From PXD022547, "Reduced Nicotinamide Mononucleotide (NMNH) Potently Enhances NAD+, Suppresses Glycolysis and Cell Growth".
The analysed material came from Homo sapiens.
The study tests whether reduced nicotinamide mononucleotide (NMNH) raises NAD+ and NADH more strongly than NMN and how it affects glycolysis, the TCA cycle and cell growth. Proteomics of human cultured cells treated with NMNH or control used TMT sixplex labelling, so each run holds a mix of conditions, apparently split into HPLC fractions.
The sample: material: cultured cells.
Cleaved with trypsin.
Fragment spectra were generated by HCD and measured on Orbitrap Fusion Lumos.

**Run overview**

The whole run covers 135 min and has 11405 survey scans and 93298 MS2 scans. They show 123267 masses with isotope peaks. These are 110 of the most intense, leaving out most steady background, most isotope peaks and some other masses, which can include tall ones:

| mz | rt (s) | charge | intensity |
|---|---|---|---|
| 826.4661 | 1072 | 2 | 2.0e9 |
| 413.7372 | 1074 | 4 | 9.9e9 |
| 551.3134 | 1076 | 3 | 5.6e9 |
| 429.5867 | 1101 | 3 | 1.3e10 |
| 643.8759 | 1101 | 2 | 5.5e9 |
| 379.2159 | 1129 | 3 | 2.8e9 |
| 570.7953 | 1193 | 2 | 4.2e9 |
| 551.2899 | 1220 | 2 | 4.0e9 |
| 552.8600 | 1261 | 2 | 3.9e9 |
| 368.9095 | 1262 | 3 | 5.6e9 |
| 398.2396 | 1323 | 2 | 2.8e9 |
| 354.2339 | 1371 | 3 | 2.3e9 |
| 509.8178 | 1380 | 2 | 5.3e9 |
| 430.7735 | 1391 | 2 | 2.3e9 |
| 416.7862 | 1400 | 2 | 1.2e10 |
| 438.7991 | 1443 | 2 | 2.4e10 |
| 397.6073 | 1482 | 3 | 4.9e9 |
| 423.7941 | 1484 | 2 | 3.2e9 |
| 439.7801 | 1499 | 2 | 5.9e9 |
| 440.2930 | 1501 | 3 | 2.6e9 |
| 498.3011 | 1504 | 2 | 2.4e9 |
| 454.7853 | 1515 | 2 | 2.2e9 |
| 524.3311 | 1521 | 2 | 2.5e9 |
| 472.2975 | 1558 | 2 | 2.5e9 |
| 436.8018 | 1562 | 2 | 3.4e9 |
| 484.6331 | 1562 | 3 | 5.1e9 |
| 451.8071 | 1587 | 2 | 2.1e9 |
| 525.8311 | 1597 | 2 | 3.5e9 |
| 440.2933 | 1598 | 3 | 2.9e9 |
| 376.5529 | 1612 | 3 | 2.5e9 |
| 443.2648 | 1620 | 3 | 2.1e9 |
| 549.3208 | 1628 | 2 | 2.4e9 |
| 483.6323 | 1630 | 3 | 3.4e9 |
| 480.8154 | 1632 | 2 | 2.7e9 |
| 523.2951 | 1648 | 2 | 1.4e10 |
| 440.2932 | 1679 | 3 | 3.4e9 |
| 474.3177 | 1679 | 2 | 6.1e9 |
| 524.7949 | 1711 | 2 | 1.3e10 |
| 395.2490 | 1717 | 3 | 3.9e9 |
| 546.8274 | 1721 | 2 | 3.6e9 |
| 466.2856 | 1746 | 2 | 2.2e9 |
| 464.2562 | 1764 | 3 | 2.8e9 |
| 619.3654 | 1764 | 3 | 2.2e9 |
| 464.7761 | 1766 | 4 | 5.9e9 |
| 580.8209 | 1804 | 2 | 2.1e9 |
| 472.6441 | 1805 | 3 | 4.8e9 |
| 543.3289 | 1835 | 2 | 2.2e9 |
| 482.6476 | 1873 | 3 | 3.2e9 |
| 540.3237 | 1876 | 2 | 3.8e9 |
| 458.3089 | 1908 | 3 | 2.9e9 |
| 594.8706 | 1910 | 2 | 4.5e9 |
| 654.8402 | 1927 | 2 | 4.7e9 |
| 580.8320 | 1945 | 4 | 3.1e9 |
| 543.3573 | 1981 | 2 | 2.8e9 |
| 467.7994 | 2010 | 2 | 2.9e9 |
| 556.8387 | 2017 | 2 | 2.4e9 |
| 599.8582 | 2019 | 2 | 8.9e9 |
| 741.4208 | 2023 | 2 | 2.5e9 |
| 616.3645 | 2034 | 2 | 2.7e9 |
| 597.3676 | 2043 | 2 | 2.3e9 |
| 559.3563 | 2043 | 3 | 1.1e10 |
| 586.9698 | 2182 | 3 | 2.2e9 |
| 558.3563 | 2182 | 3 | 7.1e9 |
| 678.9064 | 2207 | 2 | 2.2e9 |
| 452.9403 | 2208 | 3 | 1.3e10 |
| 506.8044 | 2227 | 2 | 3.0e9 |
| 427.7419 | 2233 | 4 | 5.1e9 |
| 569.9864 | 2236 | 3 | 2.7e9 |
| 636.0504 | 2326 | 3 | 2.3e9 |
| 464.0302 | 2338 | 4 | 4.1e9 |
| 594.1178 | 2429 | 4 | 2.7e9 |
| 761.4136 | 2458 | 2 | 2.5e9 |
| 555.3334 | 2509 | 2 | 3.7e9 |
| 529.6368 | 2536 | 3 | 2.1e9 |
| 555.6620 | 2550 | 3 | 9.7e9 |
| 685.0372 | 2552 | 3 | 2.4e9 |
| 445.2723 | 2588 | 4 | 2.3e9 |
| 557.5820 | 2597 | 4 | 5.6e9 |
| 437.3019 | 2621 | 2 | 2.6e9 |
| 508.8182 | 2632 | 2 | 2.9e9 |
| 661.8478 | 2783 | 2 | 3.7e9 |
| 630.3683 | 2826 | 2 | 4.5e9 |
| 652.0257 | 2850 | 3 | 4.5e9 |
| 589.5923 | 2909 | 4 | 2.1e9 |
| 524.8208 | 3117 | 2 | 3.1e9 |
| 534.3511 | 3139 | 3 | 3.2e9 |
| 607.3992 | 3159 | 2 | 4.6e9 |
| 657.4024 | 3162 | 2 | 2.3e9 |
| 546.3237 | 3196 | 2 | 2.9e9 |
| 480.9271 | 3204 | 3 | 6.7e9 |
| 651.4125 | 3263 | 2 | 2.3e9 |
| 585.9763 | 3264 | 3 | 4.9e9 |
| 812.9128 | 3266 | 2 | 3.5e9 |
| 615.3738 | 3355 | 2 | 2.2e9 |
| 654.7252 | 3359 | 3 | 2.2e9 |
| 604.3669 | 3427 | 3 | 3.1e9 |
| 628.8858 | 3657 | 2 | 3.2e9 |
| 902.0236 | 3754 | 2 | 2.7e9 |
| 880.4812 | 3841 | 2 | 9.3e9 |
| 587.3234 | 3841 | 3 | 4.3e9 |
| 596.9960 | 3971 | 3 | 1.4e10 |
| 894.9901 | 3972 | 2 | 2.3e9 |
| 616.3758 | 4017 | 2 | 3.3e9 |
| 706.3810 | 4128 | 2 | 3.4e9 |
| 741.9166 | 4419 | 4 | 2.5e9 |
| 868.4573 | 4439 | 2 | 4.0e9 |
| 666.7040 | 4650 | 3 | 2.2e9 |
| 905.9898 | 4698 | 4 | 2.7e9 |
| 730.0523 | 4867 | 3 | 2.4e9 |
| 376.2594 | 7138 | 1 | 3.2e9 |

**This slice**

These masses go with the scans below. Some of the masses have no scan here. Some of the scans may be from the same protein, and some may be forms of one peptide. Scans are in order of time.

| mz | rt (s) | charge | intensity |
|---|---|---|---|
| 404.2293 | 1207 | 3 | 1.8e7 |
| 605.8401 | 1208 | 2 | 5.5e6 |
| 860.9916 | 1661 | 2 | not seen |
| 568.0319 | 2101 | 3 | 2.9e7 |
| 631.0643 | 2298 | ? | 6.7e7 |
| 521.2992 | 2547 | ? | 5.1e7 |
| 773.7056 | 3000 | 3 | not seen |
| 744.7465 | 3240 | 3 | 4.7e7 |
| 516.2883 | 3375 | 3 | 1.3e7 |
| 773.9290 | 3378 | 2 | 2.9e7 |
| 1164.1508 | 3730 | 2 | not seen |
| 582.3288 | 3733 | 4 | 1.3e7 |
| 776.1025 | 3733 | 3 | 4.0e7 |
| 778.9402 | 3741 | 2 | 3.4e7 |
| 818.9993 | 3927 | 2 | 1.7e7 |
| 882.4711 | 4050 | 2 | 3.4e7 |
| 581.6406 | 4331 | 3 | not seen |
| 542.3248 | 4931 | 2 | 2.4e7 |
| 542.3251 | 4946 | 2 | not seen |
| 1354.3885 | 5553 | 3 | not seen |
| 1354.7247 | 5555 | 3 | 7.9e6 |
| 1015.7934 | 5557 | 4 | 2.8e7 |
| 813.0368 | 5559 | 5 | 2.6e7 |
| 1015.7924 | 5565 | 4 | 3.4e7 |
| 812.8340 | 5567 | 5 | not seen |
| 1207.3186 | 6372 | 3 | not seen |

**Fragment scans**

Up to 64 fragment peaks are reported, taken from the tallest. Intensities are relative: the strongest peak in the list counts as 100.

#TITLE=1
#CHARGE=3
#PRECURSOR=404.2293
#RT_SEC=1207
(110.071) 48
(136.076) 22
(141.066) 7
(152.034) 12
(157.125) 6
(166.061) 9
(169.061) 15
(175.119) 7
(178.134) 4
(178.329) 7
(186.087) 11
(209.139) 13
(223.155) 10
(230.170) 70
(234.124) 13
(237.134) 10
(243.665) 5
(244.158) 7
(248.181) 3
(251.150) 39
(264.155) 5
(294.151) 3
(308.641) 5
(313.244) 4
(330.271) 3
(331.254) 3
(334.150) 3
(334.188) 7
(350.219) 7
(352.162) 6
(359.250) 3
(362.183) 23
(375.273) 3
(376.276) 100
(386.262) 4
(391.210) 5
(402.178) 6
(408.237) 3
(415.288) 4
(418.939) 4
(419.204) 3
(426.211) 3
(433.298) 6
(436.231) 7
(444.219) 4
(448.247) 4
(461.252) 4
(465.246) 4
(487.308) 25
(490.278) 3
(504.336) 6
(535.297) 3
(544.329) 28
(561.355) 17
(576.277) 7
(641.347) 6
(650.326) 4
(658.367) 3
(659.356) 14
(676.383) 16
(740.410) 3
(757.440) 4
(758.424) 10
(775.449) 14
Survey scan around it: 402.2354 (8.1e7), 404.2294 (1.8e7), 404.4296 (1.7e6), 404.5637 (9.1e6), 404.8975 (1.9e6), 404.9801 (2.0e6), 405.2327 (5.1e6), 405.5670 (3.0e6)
Identified fragments:
376.276  y1
504.336  y2
561.355  y3
676.383  y4
775.449  y5
186.087  b2
436.231  b4
535.297  b5
650.326  b6
359.250  y1-NH3
487.308  y2-NH3
244.158  y2-NH3^2
544.329  y3-NH3
658.367  y4-H2O
659.356  y4-NH3
757.440  y5-H2O
758.424  y5-NH3
448.247  y6-NH3^2
169.061  b2-NH3
419.204  b4-NH3
408.237  a4
209.139  internal HV-CO
223.155  internal LH-CO
237.134  internal HV
251.150  internal LH
350.219  internal LHV
352.162  internal HVD
465.246  internal LHVD
110.071  imm. H
230.170  cleaved tag
Matches:
* GQLHVDGQK(+229.16)	99%

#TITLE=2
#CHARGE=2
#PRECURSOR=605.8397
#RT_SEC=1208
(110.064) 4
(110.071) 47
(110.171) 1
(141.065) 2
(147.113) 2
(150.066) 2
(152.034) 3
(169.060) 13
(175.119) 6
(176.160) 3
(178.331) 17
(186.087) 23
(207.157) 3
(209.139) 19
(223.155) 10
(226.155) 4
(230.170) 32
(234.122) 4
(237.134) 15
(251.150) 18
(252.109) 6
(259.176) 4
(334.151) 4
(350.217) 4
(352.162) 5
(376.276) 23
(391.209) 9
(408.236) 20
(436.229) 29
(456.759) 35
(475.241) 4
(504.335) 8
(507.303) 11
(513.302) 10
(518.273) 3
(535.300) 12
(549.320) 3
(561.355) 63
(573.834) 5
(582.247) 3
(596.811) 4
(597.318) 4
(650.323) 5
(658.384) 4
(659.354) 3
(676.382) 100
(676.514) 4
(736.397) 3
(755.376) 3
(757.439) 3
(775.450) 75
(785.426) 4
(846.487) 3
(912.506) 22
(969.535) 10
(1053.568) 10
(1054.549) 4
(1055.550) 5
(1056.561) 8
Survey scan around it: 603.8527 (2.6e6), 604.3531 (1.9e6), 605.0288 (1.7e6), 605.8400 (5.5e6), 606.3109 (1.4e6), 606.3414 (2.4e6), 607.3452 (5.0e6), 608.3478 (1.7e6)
Same neutral mass as scan 1, in a different charge state and at about the same time. Shared peaks include scan 1's b4, b5, b6, y1, y2, y3, y4 and y5.
Identified fragments:
376.276  y1
504.335  y2
561.355  y3
676.382  y4
775.450  y5
912.506  y6
456.759  y6^2
513.302  y7^2
186.087  b2
436.229  b4
535.300  b5
650.323  b6
659.354  y4-NH3
757.439  y5-H2O
169.060  b2-NH3
518.273  b5-NH3
408.236  a4
507.303  a5
209.139  internal HV-CO
223.155  internal LH-CO
237.134  internal HV
251.150  internal LH
350.217  internal LHV
352.162  internal HVD
110.071  imm. H
230.170  cleaved tag
Matches:
* GQLHVDGQK(+229.16)	99%

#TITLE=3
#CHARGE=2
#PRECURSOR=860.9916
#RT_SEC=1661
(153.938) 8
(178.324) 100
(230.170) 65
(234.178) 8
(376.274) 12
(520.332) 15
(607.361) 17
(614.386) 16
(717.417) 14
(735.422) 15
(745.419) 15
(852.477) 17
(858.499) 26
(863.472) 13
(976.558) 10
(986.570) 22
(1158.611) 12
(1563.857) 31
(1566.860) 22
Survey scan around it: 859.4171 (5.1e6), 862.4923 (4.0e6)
Identified fragments:
376.274  y1
520.332  y3
607.361  y4
735.422  y5
863.472  y6
976.558  y7
614.386  b4
745.419  b5
858.499  b6
986.570  b7
717.417  y5-H2O
852.477  precursor-NH3^2
230.170  cleaved tag
Matches:
* K(+229.16)AANMLQQSGSK(+229.16)	85%
* (+229.16)-KAANMLQQSGSK(+229.16)	15%
The doubt is over which residue is modified.

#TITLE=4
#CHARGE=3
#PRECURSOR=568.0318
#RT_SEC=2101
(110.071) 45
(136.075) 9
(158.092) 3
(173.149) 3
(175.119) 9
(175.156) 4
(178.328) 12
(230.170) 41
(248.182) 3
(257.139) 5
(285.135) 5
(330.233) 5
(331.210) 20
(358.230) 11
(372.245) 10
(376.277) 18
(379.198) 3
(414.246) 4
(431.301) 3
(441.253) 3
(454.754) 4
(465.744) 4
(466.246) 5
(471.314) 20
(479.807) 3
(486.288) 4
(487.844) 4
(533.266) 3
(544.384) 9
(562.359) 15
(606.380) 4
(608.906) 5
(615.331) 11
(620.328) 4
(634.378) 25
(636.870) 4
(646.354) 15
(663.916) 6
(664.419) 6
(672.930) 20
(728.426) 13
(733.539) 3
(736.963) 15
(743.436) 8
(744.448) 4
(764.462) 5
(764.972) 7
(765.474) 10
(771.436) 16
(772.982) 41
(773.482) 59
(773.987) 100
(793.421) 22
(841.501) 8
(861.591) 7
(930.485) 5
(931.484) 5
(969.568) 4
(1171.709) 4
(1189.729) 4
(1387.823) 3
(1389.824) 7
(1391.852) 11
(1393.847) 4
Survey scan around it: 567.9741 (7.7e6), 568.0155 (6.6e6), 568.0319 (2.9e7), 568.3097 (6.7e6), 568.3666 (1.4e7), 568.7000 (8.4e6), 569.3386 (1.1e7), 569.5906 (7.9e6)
Identified fragments:
376.277  y1
733.539  y2
861.591  y3
431.301  y3^2
487.844  y4^2
544.384  y5^2
608.906  y6^2
672.930  y7^2
358.230  b1
486.288  b2
615.331  b3
728.426  b4
841.501  b5
969.568  b6
663.916  b7^2
664.419  y7-NH3^2
330.233  a1
562.359  precursor-NH3^3
230.170  cleaved tag
Matches:
* (+229.16)-QQELIQK(+229.16)K(+229.16)	99%

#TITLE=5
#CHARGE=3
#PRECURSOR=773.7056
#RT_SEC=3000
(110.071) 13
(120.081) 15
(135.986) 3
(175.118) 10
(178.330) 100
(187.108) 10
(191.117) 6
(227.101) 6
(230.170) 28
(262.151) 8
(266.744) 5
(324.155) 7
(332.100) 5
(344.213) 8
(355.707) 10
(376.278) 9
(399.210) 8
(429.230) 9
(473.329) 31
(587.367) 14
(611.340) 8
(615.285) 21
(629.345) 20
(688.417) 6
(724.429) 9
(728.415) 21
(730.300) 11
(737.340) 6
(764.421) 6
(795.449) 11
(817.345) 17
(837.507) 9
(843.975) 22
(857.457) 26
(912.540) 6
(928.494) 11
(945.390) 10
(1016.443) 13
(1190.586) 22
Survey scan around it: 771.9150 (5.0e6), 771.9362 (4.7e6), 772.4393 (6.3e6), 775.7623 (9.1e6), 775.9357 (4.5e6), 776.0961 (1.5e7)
Identified fragments:
175.118  y1
262.151  y2
399.210  y3
615.285  y5
817.345  y7
1016.443  y9
344.213  b1
629.345  b4
728.415  b5
857.457  b6
928.494  b7
1190.586  b9
611.340  b4-H2O
110.071  imm. H
120.081  imm. F
230.170  cleaved tag
Matches:
* (+229.16)-NPSTVEAFDLAQSN(+0.98)SEHSR	98%

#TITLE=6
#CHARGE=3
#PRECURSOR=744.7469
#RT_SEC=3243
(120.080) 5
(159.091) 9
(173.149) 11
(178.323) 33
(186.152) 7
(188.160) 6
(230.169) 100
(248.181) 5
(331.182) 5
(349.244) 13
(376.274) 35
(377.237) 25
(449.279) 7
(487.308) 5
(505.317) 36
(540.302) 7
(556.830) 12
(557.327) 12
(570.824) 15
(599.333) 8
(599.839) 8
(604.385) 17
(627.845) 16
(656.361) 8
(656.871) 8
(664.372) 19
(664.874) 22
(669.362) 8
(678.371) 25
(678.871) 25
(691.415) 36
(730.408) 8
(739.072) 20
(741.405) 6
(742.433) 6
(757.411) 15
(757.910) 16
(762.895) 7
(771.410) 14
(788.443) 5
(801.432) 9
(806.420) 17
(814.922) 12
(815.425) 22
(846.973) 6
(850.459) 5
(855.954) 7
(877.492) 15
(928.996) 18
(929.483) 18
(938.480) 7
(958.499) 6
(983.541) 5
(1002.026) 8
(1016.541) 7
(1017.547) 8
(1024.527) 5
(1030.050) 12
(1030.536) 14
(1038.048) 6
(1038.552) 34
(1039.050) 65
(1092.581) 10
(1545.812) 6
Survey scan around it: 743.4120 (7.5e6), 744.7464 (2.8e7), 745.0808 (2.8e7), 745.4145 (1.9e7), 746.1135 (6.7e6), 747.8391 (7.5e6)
Identified fragments:
376.274  y1
505.317  y2
604.385  y3
691.415  y4
877.492  y5
1092.581  y8
846.973  y11^2
377.237  b1
540.302  b2
449.279  b3^2
570.824  b5^2
599.333  b6^2
627.845  b7^2
678.371  b8^2
771.410  b9^2
814.922  b10^2
487.308  y2-H2O
1017.547  y7-H2O
669.362  b8-H2O^2
762.895  b9-NH3^2
806.420  b10-NH3^2
855.954  b11-NH3^2
349.244  a1
739.072  precursor-NH3^3
120.080  imm. F
159.091  imm. W
230.169  cleaved tag
599.839  b6^2+i
678.871  b8^2+i
815.425  b10^2+i
Matches:
* (+229.16)-FYK(+229.16)NEGGTWSVEK(+229.16)	99%

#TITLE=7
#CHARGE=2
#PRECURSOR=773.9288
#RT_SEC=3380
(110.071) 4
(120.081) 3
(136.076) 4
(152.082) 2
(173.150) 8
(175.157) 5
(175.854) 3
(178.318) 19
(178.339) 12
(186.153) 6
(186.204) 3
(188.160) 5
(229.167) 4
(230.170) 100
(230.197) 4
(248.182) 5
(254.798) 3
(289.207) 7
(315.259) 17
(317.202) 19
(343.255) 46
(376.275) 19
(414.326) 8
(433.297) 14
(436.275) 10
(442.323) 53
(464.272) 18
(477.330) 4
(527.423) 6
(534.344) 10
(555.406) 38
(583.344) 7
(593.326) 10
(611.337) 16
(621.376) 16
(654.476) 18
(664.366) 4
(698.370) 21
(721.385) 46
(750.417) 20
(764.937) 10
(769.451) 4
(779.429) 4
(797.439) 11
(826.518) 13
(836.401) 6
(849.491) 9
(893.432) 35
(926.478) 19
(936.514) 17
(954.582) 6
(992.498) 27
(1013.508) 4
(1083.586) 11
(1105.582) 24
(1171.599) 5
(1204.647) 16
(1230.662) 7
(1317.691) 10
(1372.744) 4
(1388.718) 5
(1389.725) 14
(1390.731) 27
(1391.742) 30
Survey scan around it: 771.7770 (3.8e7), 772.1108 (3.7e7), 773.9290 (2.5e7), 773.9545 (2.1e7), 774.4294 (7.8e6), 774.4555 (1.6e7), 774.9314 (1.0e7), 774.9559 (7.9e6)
Identified fragments:
376.275  y1
477.330  y2
534.344  y3
621.376  y4
750.417  y5
849.491  y6
936.514  y7
1083.586  y8
1230.662  y9
317.202  b1
464.272  b2
611.337  b3
698.370  b4
797.439  b5
926.478  b6
1013.508  b7
1171.599  b9
593.326  b3-H2O
779.429  b5-H2O
289.207  a1
436.275  a2
583.344  a3
120.081  imm. F
230.170  cleaved tag
Matches:
* (+229.16)-SFFSVESGTK(+229.16)	99%

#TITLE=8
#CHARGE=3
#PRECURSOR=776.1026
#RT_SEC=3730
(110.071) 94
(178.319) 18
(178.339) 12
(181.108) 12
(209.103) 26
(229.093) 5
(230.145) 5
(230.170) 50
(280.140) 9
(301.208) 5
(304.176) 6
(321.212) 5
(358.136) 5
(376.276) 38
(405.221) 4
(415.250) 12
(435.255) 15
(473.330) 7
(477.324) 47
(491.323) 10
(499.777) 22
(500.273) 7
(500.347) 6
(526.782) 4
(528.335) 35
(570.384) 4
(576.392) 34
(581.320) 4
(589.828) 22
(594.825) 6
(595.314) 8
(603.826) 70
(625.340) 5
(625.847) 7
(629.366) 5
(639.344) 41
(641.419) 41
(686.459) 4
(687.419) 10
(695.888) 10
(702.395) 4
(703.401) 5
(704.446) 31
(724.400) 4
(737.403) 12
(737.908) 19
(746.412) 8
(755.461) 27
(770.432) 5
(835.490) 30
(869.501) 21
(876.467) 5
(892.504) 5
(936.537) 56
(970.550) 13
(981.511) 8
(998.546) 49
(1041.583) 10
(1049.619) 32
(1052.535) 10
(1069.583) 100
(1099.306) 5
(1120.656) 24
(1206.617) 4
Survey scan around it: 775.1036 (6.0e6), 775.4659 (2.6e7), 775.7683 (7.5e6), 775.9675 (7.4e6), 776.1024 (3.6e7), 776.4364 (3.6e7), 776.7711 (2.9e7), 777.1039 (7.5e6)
Identified fragments:
376.276  y1
477.324  y2
576.392  y3
704.446  y4
835.490  y5
936.537  y6
1049.619  y7
1120.656  y8
629.366  y9^2
301.208  b1
415.250  b2
528.335  b3
641.419  b4
755.461  b5
869.501  b6
998.546  b7
1069.583  b8
603.826  b9^2
639.344  b10^2
695.888  b11^2
746.412  b12^2
687.419  y4-NH3
981.511  b7-NH3
594.825  b9-H2O^2
595.314  b9-NH3^2
737.403  b12-H2O^2
970.550  a7
1041.583  a8
770.432  precursor-NH3^3
181.108  internal AH-CO
209.103  internal AH
229.093  internal NN
280.140  internal AHA
358.136  internal NNE
110.071  imm. H
230.170  cleaved tag
737.908  b12-H2O^2+i
Matches:
* (+229.16)-ANLLNNEAHAITMQVTK(+229.16)	99%

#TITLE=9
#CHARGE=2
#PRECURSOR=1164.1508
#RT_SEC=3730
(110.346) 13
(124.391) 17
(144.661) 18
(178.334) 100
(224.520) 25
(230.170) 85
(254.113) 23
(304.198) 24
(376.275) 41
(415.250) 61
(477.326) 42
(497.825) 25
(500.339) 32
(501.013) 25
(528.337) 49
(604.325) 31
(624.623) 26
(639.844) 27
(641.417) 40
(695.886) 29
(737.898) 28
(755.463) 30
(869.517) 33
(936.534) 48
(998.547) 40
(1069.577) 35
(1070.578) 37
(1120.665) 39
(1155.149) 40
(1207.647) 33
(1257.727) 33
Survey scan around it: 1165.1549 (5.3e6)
Identified fragments:
376.275  y1
477.326  y2
936.534  y6
1120.665  y8
1257.727  y9
415.250  b2
528.337  b3
641.417  b4
755.463  b5
869.517  b6
998.547  b7
1069.577  b8
695.886  b11^2
737.898  b12-NH3^2
500.339  a3
1155.149  precursor-NH3^2
230.170  cleaved tag
1070.578  b8+i
Matches:
* (+229.16)-ANLLNNEAHAITMQVTK(+229.16) selected as M+1	99%

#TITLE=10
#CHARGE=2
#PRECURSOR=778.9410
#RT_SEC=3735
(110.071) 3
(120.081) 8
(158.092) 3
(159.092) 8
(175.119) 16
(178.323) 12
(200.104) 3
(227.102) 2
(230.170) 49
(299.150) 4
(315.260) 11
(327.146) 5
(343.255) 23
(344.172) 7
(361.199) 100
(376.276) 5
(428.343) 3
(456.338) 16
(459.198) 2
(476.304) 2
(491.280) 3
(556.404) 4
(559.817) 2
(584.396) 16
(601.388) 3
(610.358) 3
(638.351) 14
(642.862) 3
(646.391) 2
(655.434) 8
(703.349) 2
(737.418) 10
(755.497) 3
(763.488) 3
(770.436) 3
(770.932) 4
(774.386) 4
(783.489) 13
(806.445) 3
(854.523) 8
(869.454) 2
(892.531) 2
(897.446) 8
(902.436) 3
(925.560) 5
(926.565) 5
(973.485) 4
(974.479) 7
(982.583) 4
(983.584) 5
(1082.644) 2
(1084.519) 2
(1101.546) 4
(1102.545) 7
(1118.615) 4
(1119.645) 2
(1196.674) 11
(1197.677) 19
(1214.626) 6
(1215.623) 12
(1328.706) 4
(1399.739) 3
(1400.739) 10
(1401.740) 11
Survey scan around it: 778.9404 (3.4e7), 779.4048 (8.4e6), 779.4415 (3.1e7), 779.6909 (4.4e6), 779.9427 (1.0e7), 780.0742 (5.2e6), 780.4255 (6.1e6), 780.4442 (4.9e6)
Identified fragments: -
Matches: unassigned

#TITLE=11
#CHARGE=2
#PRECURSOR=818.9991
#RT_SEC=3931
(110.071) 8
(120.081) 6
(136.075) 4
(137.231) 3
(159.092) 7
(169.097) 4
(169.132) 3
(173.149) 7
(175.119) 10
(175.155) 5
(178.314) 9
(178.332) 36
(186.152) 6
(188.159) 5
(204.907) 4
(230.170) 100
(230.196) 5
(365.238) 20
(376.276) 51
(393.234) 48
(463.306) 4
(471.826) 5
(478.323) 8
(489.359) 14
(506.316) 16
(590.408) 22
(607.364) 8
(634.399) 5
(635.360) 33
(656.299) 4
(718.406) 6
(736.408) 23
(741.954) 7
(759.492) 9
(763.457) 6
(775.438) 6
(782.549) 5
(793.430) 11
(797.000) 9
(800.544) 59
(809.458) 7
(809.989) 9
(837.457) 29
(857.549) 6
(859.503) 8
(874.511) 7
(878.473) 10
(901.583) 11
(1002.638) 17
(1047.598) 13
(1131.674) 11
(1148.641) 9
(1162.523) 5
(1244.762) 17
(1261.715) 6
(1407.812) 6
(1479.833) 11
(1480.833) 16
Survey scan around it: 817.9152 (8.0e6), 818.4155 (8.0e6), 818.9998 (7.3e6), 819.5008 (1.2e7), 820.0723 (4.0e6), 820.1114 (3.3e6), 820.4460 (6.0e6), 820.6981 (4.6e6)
Identified fragments:
376.276  y1
489.359  y2
590.408  y3
800.544  y5
901.583  y6
1002.638  y7
1131.674  y8
1244.762  y9
393.234  b1
506.316  b2
635.360  b3
736.408  b4
837.457  b5
1047.598  b7
1148.641  b8
1261.715  b9
365.238  a1
478.323  a2
607.364  a3
809.458  a5
809.989  precursor-H2O^2
136.075  imm. Y
230.170  cleaved tag
Matches:
* (+229.16)-YIETTPLTIK(+229.16)	99%

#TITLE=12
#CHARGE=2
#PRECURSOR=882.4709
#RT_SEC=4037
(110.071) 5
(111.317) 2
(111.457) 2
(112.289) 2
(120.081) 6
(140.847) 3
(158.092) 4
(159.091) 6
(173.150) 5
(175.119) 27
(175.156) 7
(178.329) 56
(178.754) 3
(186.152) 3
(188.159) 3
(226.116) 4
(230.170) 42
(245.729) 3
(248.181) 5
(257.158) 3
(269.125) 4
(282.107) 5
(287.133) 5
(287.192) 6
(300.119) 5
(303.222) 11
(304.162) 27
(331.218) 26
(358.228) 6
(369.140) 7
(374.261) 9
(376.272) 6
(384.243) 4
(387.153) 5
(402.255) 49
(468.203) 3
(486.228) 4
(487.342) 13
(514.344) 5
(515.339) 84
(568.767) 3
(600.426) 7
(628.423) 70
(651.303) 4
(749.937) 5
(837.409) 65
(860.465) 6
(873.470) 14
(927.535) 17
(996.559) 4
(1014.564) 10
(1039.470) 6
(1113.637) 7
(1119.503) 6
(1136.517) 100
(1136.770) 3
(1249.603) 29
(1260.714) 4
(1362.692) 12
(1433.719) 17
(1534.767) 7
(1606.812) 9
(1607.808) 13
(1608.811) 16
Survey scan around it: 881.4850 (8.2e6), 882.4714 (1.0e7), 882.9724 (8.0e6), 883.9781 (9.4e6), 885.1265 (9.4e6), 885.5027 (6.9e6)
Identified fragments:
175.119  y1
304.162  y2
651.303  y5
837.409  y7
1039.470  y9
1136.517  y10
568.767  y10^2
1249.603  y11
1362.692  y12
1433.719  y13
331.218  b1
402.255  b2
515.339  b3
628.423  b4
927.535  b7
1014.564  b8
1113.637  b9
1260.714  b10
158.092  y1-NH3
287.133  y2-NH3
486.228  y4-H2O
468.203  y8-NH3^2
1119.503  y10-NH3
384.243  b2-H2O
996.559  b8-H2O
303.222  a1
374.261  a2
487.342  a3
600.426  a4
873.470  precursor-H2O^2
282.107  internal PSD-H2O
300.119  internal PSD
387.153  internal PSDS
120.081  imm. F
230.170  cleaved tag
Matches:
* (+229.16)-TALLPSDSVFAEER	99%

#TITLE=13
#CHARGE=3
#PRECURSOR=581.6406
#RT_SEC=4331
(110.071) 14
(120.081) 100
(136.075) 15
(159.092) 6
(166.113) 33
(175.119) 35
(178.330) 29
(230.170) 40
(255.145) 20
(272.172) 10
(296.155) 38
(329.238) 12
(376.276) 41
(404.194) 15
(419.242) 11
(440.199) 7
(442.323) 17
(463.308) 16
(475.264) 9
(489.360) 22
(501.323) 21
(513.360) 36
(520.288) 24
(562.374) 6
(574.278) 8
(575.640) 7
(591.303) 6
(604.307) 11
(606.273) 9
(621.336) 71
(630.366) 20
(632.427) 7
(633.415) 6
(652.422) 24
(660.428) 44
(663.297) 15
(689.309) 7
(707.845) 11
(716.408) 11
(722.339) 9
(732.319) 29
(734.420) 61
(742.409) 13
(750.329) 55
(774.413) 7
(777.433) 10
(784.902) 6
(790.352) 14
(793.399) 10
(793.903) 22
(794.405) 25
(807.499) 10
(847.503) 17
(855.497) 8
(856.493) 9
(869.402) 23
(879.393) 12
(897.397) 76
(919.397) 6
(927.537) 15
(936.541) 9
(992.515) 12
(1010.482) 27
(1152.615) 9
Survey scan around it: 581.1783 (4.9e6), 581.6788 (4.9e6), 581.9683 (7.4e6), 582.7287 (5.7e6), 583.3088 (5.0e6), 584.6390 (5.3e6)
Identified fragments:
175.119  y1
166.113  y2^2
591.303  y4
296.155  y4^2
404.194  y6^2
707.845  y11^2
329.238  b1
442.323  b2
513.360  b3
660.428  b4
807.499  b5
936.541  b6
1152.615  b8
784.902  b11^2
574.278  y4-NH3
689.309  y5-NH3
790.352  y6-NH3
919.397  y7-NH3
575.640  precursor-H2O^3
120.081  imm. F
230.170  cleaved tag
Matches:
* (+229.16)-VLAFFETDMERR	99%

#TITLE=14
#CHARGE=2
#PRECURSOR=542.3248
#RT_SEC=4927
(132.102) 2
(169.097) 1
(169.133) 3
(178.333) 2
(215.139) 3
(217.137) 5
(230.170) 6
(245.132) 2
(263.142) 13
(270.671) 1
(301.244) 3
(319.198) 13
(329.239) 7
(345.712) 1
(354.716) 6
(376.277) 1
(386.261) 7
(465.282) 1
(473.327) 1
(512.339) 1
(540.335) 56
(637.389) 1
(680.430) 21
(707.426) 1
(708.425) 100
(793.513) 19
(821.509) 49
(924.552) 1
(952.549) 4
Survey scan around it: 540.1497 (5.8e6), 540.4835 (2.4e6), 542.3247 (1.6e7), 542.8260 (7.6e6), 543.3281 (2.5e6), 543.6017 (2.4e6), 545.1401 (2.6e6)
Identified fragments:
132.102  y1
263.142  y2
329.239  b1
386.261  b2
540.335  b4
637.389  b5
708.425  b6
821.509  b7
952.549  b8
245.132  y2-H2O
301.244  a1
512.339  a4
680.430  a6
793.513  a7
924.552  a8
169.097  internal PA
230.170  cleaved tag
Matches:
* (+229.16)-VGPGPALML	99%

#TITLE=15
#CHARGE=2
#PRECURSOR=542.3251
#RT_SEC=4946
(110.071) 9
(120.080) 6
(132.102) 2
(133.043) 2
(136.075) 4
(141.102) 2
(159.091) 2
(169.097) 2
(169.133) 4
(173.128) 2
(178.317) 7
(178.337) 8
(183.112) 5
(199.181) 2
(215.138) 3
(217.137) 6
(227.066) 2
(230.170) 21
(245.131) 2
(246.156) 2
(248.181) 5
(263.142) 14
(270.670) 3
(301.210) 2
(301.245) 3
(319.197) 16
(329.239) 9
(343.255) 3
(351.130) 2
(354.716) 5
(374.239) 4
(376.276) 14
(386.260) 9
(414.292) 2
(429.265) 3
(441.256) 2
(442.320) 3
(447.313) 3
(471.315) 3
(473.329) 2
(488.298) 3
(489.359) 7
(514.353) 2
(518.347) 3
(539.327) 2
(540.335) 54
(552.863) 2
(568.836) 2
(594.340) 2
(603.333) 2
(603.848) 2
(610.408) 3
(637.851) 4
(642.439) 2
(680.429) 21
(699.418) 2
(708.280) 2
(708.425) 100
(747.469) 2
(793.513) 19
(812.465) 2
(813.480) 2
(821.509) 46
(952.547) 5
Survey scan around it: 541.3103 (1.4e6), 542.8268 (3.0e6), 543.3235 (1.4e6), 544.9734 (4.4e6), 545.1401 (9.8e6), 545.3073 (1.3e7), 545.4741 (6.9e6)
Same precursor as scan 14 and at about the same time. Shared peaks include scan 14's b1, b2, b4, b6, b7, b8, y1 and y2.
Identified fragments:
132.102  y1
263.142  y2
329.239  b1
386.260  b2
540.335  b4
708.425  b6
821.509  b7
952.547  b8
245.131  y2-H2O
301.245  a1
680.429  a6
793.513  a7
141.102  internal PA-CO
169.097  internal PA
230.170  cleaved tag
Matches:
* (+229.16)-VGPGPALML	99%

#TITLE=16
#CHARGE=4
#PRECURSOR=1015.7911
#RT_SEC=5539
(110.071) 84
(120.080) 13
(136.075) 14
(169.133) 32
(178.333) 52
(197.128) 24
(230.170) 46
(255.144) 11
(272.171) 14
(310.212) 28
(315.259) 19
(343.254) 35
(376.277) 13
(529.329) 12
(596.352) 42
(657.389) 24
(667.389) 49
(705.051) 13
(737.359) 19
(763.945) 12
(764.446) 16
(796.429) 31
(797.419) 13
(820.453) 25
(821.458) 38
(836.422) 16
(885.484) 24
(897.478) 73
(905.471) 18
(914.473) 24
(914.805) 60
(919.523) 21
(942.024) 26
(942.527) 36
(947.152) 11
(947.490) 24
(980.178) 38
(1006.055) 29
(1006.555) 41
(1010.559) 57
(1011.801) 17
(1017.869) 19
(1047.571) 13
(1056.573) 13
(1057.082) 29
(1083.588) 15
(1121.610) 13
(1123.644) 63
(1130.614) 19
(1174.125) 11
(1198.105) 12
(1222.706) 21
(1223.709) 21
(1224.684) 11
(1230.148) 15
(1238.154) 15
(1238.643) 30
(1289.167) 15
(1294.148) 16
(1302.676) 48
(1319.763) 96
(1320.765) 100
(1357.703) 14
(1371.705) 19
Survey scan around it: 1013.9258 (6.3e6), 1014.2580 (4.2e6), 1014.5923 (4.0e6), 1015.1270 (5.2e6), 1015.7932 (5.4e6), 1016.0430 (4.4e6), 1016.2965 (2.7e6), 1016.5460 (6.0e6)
Identified fragments:
272.171  y2
596.352  y5
667.389  y6
796.429  y7
897.478  y8
1010.559  y9
1123.644  y10
1222.706  y11
1319.763  y12
343.254  b1
529.329  b2
657.389  b3
820.453  b4
919.523  b5
763.945  b8^2
821.458  b9^2
885.484  b10^2
942.024  b11^2
1006.055  b12^2
1056.573  b13^2
1238.154  b16^2
1302.676  b17^2
914.473  b18^3
255.144  y2-NH3
1047.571  b13-H2O^2
1121.610  b14-NH3^2
1294.148  b17-NH3^2
315.259  a1
169.133  internal PV-CO
197.128  internal PV
310.212  internal PVL
110.071  imm. H
120.080  imm. F
136.075  imm. Y
230.170  cleaved tag
764.446  b8^2+i
914.805  b18^3+i
942.527  b11^2+i
1006.555  b12^2+i
1057.082  b13^2+i
1223.709  y11+i
1320.765  y12+i
Matches:
* (+229.16)-IWQYVYSK(+229.16)DQLQTFSEEHPVLLTEAPLNPR	98%

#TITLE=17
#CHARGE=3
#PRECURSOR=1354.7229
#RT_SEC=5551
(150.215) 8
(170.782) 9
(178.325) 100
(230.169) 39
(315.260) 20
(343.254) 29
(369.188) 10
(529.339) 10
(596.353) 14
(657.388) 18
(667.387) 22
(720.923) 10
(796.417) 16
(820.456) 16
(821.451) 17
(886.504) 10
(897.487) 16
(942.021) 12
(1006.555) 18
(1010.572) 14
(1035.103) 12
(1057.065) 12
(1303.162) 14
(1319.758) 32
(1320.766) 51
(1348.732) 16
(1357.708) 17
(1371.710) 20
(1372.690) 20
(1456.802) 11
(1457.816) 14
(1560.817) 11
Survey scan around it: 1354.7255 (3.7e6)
Identified fragments:
596.353  y5
667.387  y6
796.417  y7
897.487  y8
1010.572  y9
1319.758  y12
1456.802  y13
343.254  b1
529.339  b2
657.388  b3
820.456  b4
821.451  b9^2
942.021  b11^2
1006.555  b12^2
1057.065  b13^2
1303.162  b17^2
1371.710  b18^2
369.188  y3-NH3
315.260  a1
1348.732  precursor-NH3^3
230.169  cleaved tag
1320.766  y12+i
1457.816  y13+i
Matches:
* (+229.16)-IWQYVYSK(+229.16)DQLQ(+0.98)TFSEEHPVLLTEAPLNPR selected as M+1	55%
* (+229.16)-IWQYVYSK(+229.16)DQLQTFSEEHPVLLTEAPLNPR selected as M+2	25%
* (+229.16)-IWQYVYSK(+229.16)DQ(+0.98)LQTFSEEHPVLLTEAPLNPR selected as M+1	10%
The extra dalton could be deamidation or an isotope peak.

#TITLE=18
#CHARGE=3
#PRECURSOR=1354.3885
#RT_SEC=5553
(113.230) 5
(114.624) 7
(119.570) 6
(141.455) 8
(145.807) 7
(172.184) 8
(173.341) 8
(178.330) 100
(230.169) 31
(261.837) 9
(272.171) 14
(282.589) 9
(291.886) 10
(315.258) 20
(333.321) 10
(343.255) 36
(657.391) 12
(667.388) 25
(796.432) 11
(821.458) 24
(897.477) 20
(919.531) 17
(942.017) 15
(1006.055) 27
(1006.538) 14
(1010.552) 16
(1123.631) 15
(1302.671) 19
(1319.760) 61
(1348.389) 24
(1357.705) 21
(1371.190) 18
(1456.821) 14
Identified fragments:
272.171  y2
667.388  y6
796.432  y7
897.477  y8
1010.552  y9
1123.631  y10
1319.760  y12
1456.821  y13
343.255  b1
657.391  b3
919.531  b5
821.458  b9^2
942.017  b11^2
1006.055  b12^2
1302.671  b17^2
1371.190  b18^2
315.258  a1
1348.389  precursor-NH3^3
230.169  cleaved tag
Matches:
* (+229.16)-IWQYVYSK(+229.16)DQLQTFSEEHPVLLTEAPLNPR selected as M+1	90%

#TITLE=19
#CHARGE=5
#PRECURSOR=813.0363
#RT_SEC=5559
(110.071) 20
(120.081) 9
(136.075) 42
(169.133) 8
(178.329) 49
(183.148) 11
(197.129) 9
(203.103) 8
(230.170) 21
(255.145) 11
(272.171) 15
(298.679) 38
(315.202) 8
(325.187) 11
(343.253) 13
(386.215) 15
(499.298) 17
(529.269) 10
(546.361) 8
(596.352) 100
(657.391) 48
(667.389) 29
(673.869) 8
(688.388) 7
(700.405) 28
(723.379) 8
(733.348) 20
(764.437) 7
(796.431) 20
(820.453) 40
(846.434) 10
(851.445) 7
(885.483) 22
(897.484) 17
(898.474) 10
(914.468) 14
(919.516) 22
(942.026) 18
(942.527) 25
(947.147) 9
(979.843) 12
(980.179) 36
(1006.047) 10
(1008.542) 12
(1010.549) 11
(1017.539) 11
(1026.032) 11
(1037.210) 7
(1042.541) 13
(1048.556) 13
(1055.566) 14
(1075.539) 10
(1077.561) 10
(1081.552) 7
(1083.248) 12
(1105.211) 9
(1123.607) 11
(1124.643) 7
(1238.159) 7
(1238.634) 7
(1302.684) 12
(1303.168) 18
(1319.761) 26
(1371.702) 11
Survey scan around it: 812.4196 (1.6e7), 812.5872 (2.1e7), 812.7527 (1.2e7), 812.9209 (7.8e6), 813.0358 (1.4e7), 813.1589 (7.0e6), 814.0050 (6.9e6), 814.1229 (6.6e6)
Identified fragments:
272.171  y2
386.215  y3
499.298  y4
596.352  y5
298.679  y5^2
667.389  y6
796.431  y7
897.484  y8
1319.761  y12
343.253  b1
657.391  b3
820.453  b4
919.516  b5
885.483  b10^2
942.026  b11^2
1006.047  b12^2
1238.159  b16^2
1302.684  b17^2
914.468  b18^3
979.843  b20^3
1017.539  b21^3
255.145  y2-NH3
169.133  internal PV-CO
197.129  internal PV
325.187  internal PLN
110.071  imm. H
120.081  imm. F
136.075  imm. Y
230.170  cleaved tag
942.527  b11^2+i
980.179  b20^3+i
Matches:
* (+229.16)-IWQYVYSK(+229.16)DQLQTFSEEHPVLLTEAPLNPR selected as M+1	95%

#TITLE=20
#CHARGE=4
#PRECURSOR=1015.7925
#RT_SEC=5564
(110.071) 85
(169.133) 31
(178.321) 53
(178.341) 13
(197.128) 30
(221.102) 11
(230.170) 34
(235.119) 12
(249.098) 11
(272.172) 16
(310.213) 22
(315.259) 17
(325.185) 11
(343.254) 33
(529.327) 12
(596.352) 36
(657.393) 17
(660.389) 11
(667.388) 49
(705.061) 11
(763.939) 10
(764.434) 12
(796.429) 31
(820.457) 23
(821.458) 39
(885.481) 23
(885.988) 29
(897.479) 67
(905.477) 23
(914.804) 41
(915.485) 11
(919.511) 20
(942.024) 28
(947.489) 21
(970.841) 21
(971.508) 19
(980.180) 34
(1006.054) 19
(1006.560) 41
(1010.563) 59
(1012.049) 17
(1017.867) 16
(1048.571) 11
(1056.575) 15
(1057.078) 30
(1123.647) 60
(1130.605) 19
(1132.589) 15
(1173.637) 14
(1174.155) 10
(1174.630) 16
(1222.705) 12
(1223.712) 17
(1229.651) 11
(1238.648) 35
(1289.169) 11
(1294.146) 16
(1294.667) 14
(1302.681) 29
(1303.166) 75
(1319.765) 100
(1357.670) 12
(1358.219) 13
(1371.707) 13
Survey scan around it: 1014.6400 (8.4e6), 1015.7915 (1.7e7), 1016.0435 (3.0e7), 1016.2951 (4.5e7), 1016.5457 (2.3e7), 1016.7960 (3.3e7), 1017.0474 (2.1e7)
The same precursor as scan 16 and at about the same time. The peaks in common include scan 16's y5, y6, y7, y8, y9, y10, y11 and y12.
Identified fragments:
272.172  y2
596.352  y5
667.388  y6
796.429  y7
897.479  y8
1010.563  y9
1123.647  y10
1222.705  y11
1319.765  y12
660.389  y12^2
343.254  b1
529.327  b2
657.393  b3
820.457  b4
919.511  b5
763.939  b8^2
821.458  b9^2
885.481  b10^2
942.024  b11^2
1006.054  b12^2
1056.575  b13^2
1173.637  b15^2
1302.681  b17^2
1229.651  b16-NH3^2
1294.146  b17-NH3^2
315.259  a1
169.133  internal PV-CO
197.128  internal PV
235.119  internal HP
310.213  internal PVL
325.185  internal PLN
110.071  imm. H
230.170  cleaved tag
885.988  b10^2+i
1006.560  b12^2+i
1057.078  b13^2+i
1223.712  y11+i
Matches:
* (+229.16)-IWQYVYSK(+229.16)DQLQTFSEEHPVLLTEAPLNPR	99%

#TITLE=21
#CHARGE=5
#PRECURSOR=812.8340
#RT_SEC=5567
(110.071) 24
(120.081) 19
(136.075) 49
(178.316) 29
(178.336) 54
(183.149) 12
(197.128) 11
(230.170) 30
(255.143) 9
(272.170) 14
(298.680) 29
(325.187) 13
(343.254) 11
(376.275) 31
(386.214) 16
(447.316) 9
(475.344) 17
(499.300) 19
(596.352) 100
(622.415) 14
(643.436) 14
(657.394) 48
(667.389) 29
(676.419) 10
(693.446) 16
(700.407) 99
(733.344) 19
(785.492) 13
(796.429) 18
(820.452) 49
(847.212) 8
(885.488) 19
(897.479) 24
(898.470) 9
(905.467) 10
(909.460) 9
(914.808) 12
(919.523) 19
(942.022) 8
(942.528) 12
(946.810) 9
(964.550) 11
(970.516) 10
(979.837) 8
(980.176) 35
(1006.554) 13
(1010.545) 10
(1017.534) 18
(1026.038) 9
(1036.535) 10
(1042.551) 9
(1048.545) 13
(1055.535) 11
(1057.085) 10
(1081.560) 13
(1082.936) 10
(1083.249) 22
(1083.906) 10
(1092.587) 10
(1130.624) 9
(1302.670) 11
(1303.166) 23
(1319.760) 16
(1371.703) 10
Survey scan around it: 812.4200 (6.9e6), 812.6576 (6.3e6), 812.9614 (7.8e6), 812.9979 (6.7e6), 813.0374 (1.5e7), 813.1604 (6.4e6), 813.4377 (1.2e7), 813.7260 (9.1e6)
The same neutral mass as scan 16, in a different charge state and at about the same time. Shared peaks include that scan's b17^2, y2, y5, y6, y7, y8, y9 and y12.
Identified fragments:
272.170  y2
386.214  y3
499.300  y4
596.352  y5
298.680  y5^2
667.389  y6
796.429  y7
897.479  y8
1010.545  y9
1319.760  y12
343.254  b1
657.394  b3
820.452  b4
919.523  b5
885.488  b10^2
942.022  b11^2
1302.670  b17^2
946.810  b19^3
979.837  b20^3
1017.534  b21^3
255.143  y2-NH3
197.128  internal PV
325.187  internal PLN
110.071  imm. H
120.081  imm. F
136.075  imm. Y
230.170  cleaved tag
942.528  b11^2+i
1303.166  b17^2+i
Matches:
* (+229.16)-IWQYVYSK(+229.16)DQLQTFSEEHPVLLTEAPLNPR	98%

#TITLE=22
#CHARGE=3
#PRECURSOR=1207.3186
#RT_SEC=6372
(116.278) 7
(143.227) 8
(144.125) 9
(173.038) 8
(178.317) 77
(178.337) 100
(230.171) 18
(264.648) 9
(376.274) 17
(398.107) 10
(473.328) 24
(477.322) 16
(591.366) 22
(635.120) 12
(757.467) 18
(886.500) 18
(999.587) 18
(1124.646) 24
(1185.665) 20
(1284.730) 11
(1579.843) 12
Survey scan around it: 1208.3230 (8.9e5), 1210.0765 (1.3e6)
Identified fragments:
376.274  y1
477.322  y2
591.366  y3
1124.646  y8
757.467  b5
886.500  b6
999.587  b7
1185.665  b9
1284.730  b10
230.171  cleaved tag
Matches:
* (+229.16)-LVTVDEIGEVEELPLNESADITFATLNTK(+229.16) selected as M+1	90%

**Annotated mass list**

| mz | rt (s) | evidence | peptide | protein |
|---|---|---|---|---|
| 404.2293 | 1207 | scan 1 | GQLHVDGQK(+229.16) | PFAS |
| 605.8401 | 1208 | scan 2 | GQLHVDGQK(+229.16) | PFAS |
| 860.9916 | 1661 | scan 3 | K(+229.16)AANMLQQSGSK(+229.16) (site uncertain) | RECQL |
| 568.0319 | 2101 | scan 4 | (+229.16)-QQELIQK(+229.16)K(+229.16) | RECQL |
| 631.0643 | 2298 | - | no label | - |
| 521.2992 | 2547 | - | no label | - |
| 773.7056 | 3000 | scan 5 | (+229.16)-NPSTVEAFDLAQSN(+0.98)SEHSR | PFAS |
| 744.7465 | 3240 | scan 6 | (+229.16)-FYK(+229.16)NEGGTWSVEK(+229.16) | SELENBP1 |
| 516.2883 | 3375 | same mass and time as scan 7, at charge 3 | (+229.16)-SFFSVESGTK(+229.16) | ZNF638 |
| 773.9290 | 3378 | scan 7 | (+229.16)-SFFSVESGTK(+229.16) | ZNF638 |
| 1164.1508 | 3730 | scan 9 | (+229.16)-ANLLNNEAHAITMQVTK(+229.16) selected as M+1 | RECQL |
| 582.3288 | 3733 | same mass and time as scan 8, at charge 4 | (+229.16)-ANLLNNEAHAITMQVTK(+229.16) | RECQL |
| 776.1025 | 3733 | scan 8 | (+229.16)-ANLLNNEAHAITMQVTK(+229.16) | RECQL |
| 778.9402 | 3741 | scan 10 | no label | - |
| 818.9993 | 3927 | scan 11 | (+229.16)-YIETTPLTIK(+229.16) | ZNF638 |
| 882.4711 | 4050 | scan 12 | (+229.16)-TALLPSDSVFAEER | ZNF638 |
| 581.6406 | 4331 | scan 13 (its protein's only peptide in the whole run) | (+229.16)-VLAFFETDMERR | KIFBP (rests on one peptide) |
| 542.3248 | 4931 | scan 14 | (+229.16)-VGPGPALML | PFAS |
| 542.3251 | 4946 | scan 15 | (+229.16)-VGPGPALML | PFAS |
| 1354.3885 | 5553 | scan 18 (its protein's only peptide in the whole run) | (+229.16)-IWQYVYSK(+229.16)DQLQTFSEEHPVLLTEAPLNPR selected as M+1 | ACTR1A (rests on one peptide) |
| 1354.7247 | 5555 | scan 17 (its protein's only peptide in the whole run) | (+229.16)-IWQYVYSK(+229.16)DQLQ(+0.98)TFSEEHPVLLTEAPLNPR selected as M+1 (uncertain) | ACTR1A (rests on one peptide) |
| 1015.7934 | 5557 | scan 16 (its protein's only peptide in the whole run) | (+229.16)-IWQYVYSK(+229.16)DQLQTFSEEHPVLLTEAPLNPR | ACTR1A (rests on one peptide) |
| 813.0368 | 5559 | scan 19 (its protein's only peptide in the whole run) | (+229.16)-IWQYVYSK(+229.16)DQLQTFSEEHPVLLTEAPLNPR selected as M+1 | ACTR1A (rests on one peptide) |
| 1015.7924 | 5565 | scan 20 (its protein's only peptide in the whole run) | (+229.16)-IWQYVYSK(+229.16)DQLQTFSEEHPVLLTEAPLNPR | ACTR1A (rests on one peptide) |
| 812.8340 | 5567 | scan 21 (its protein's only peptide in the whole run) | (+229.16)-IWQYVYSK(+229.16)DQLQTFSEEHPVLLTEAPLNPR | ACTR1A (rests on one peptide) |
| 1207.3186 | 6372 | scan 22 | (+229.16)-LVTVDEIGEVEELPLNESADITFATLNTK(+229.16) selected as M+1 | ZNF638 |

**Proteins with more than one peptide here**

- Scans 1, 2, 5, 14 and 15: 3 peptides of Phosphoribosylformylglycinamidine synthase (PFAS, O15067). These scans cover residues 213-231, 237-245 and 1211-1219 of its 1338 residues.
- Scans 3, 4, 8 and 9: 3 peptides of ATP-dependent DNA helicase Q1 (RECQL, P46063). These scans cover residues 32-39, 576-592 and 626-637 of its 649 residues.
- Scans 7, 11, 12 and 22: 4 peptides of Zinc finger protein 638 (ZNF638, Q14966). These scans cover residues 283-292, 731-740, 1221-1234 and 1680-1708 of its 1978 residues.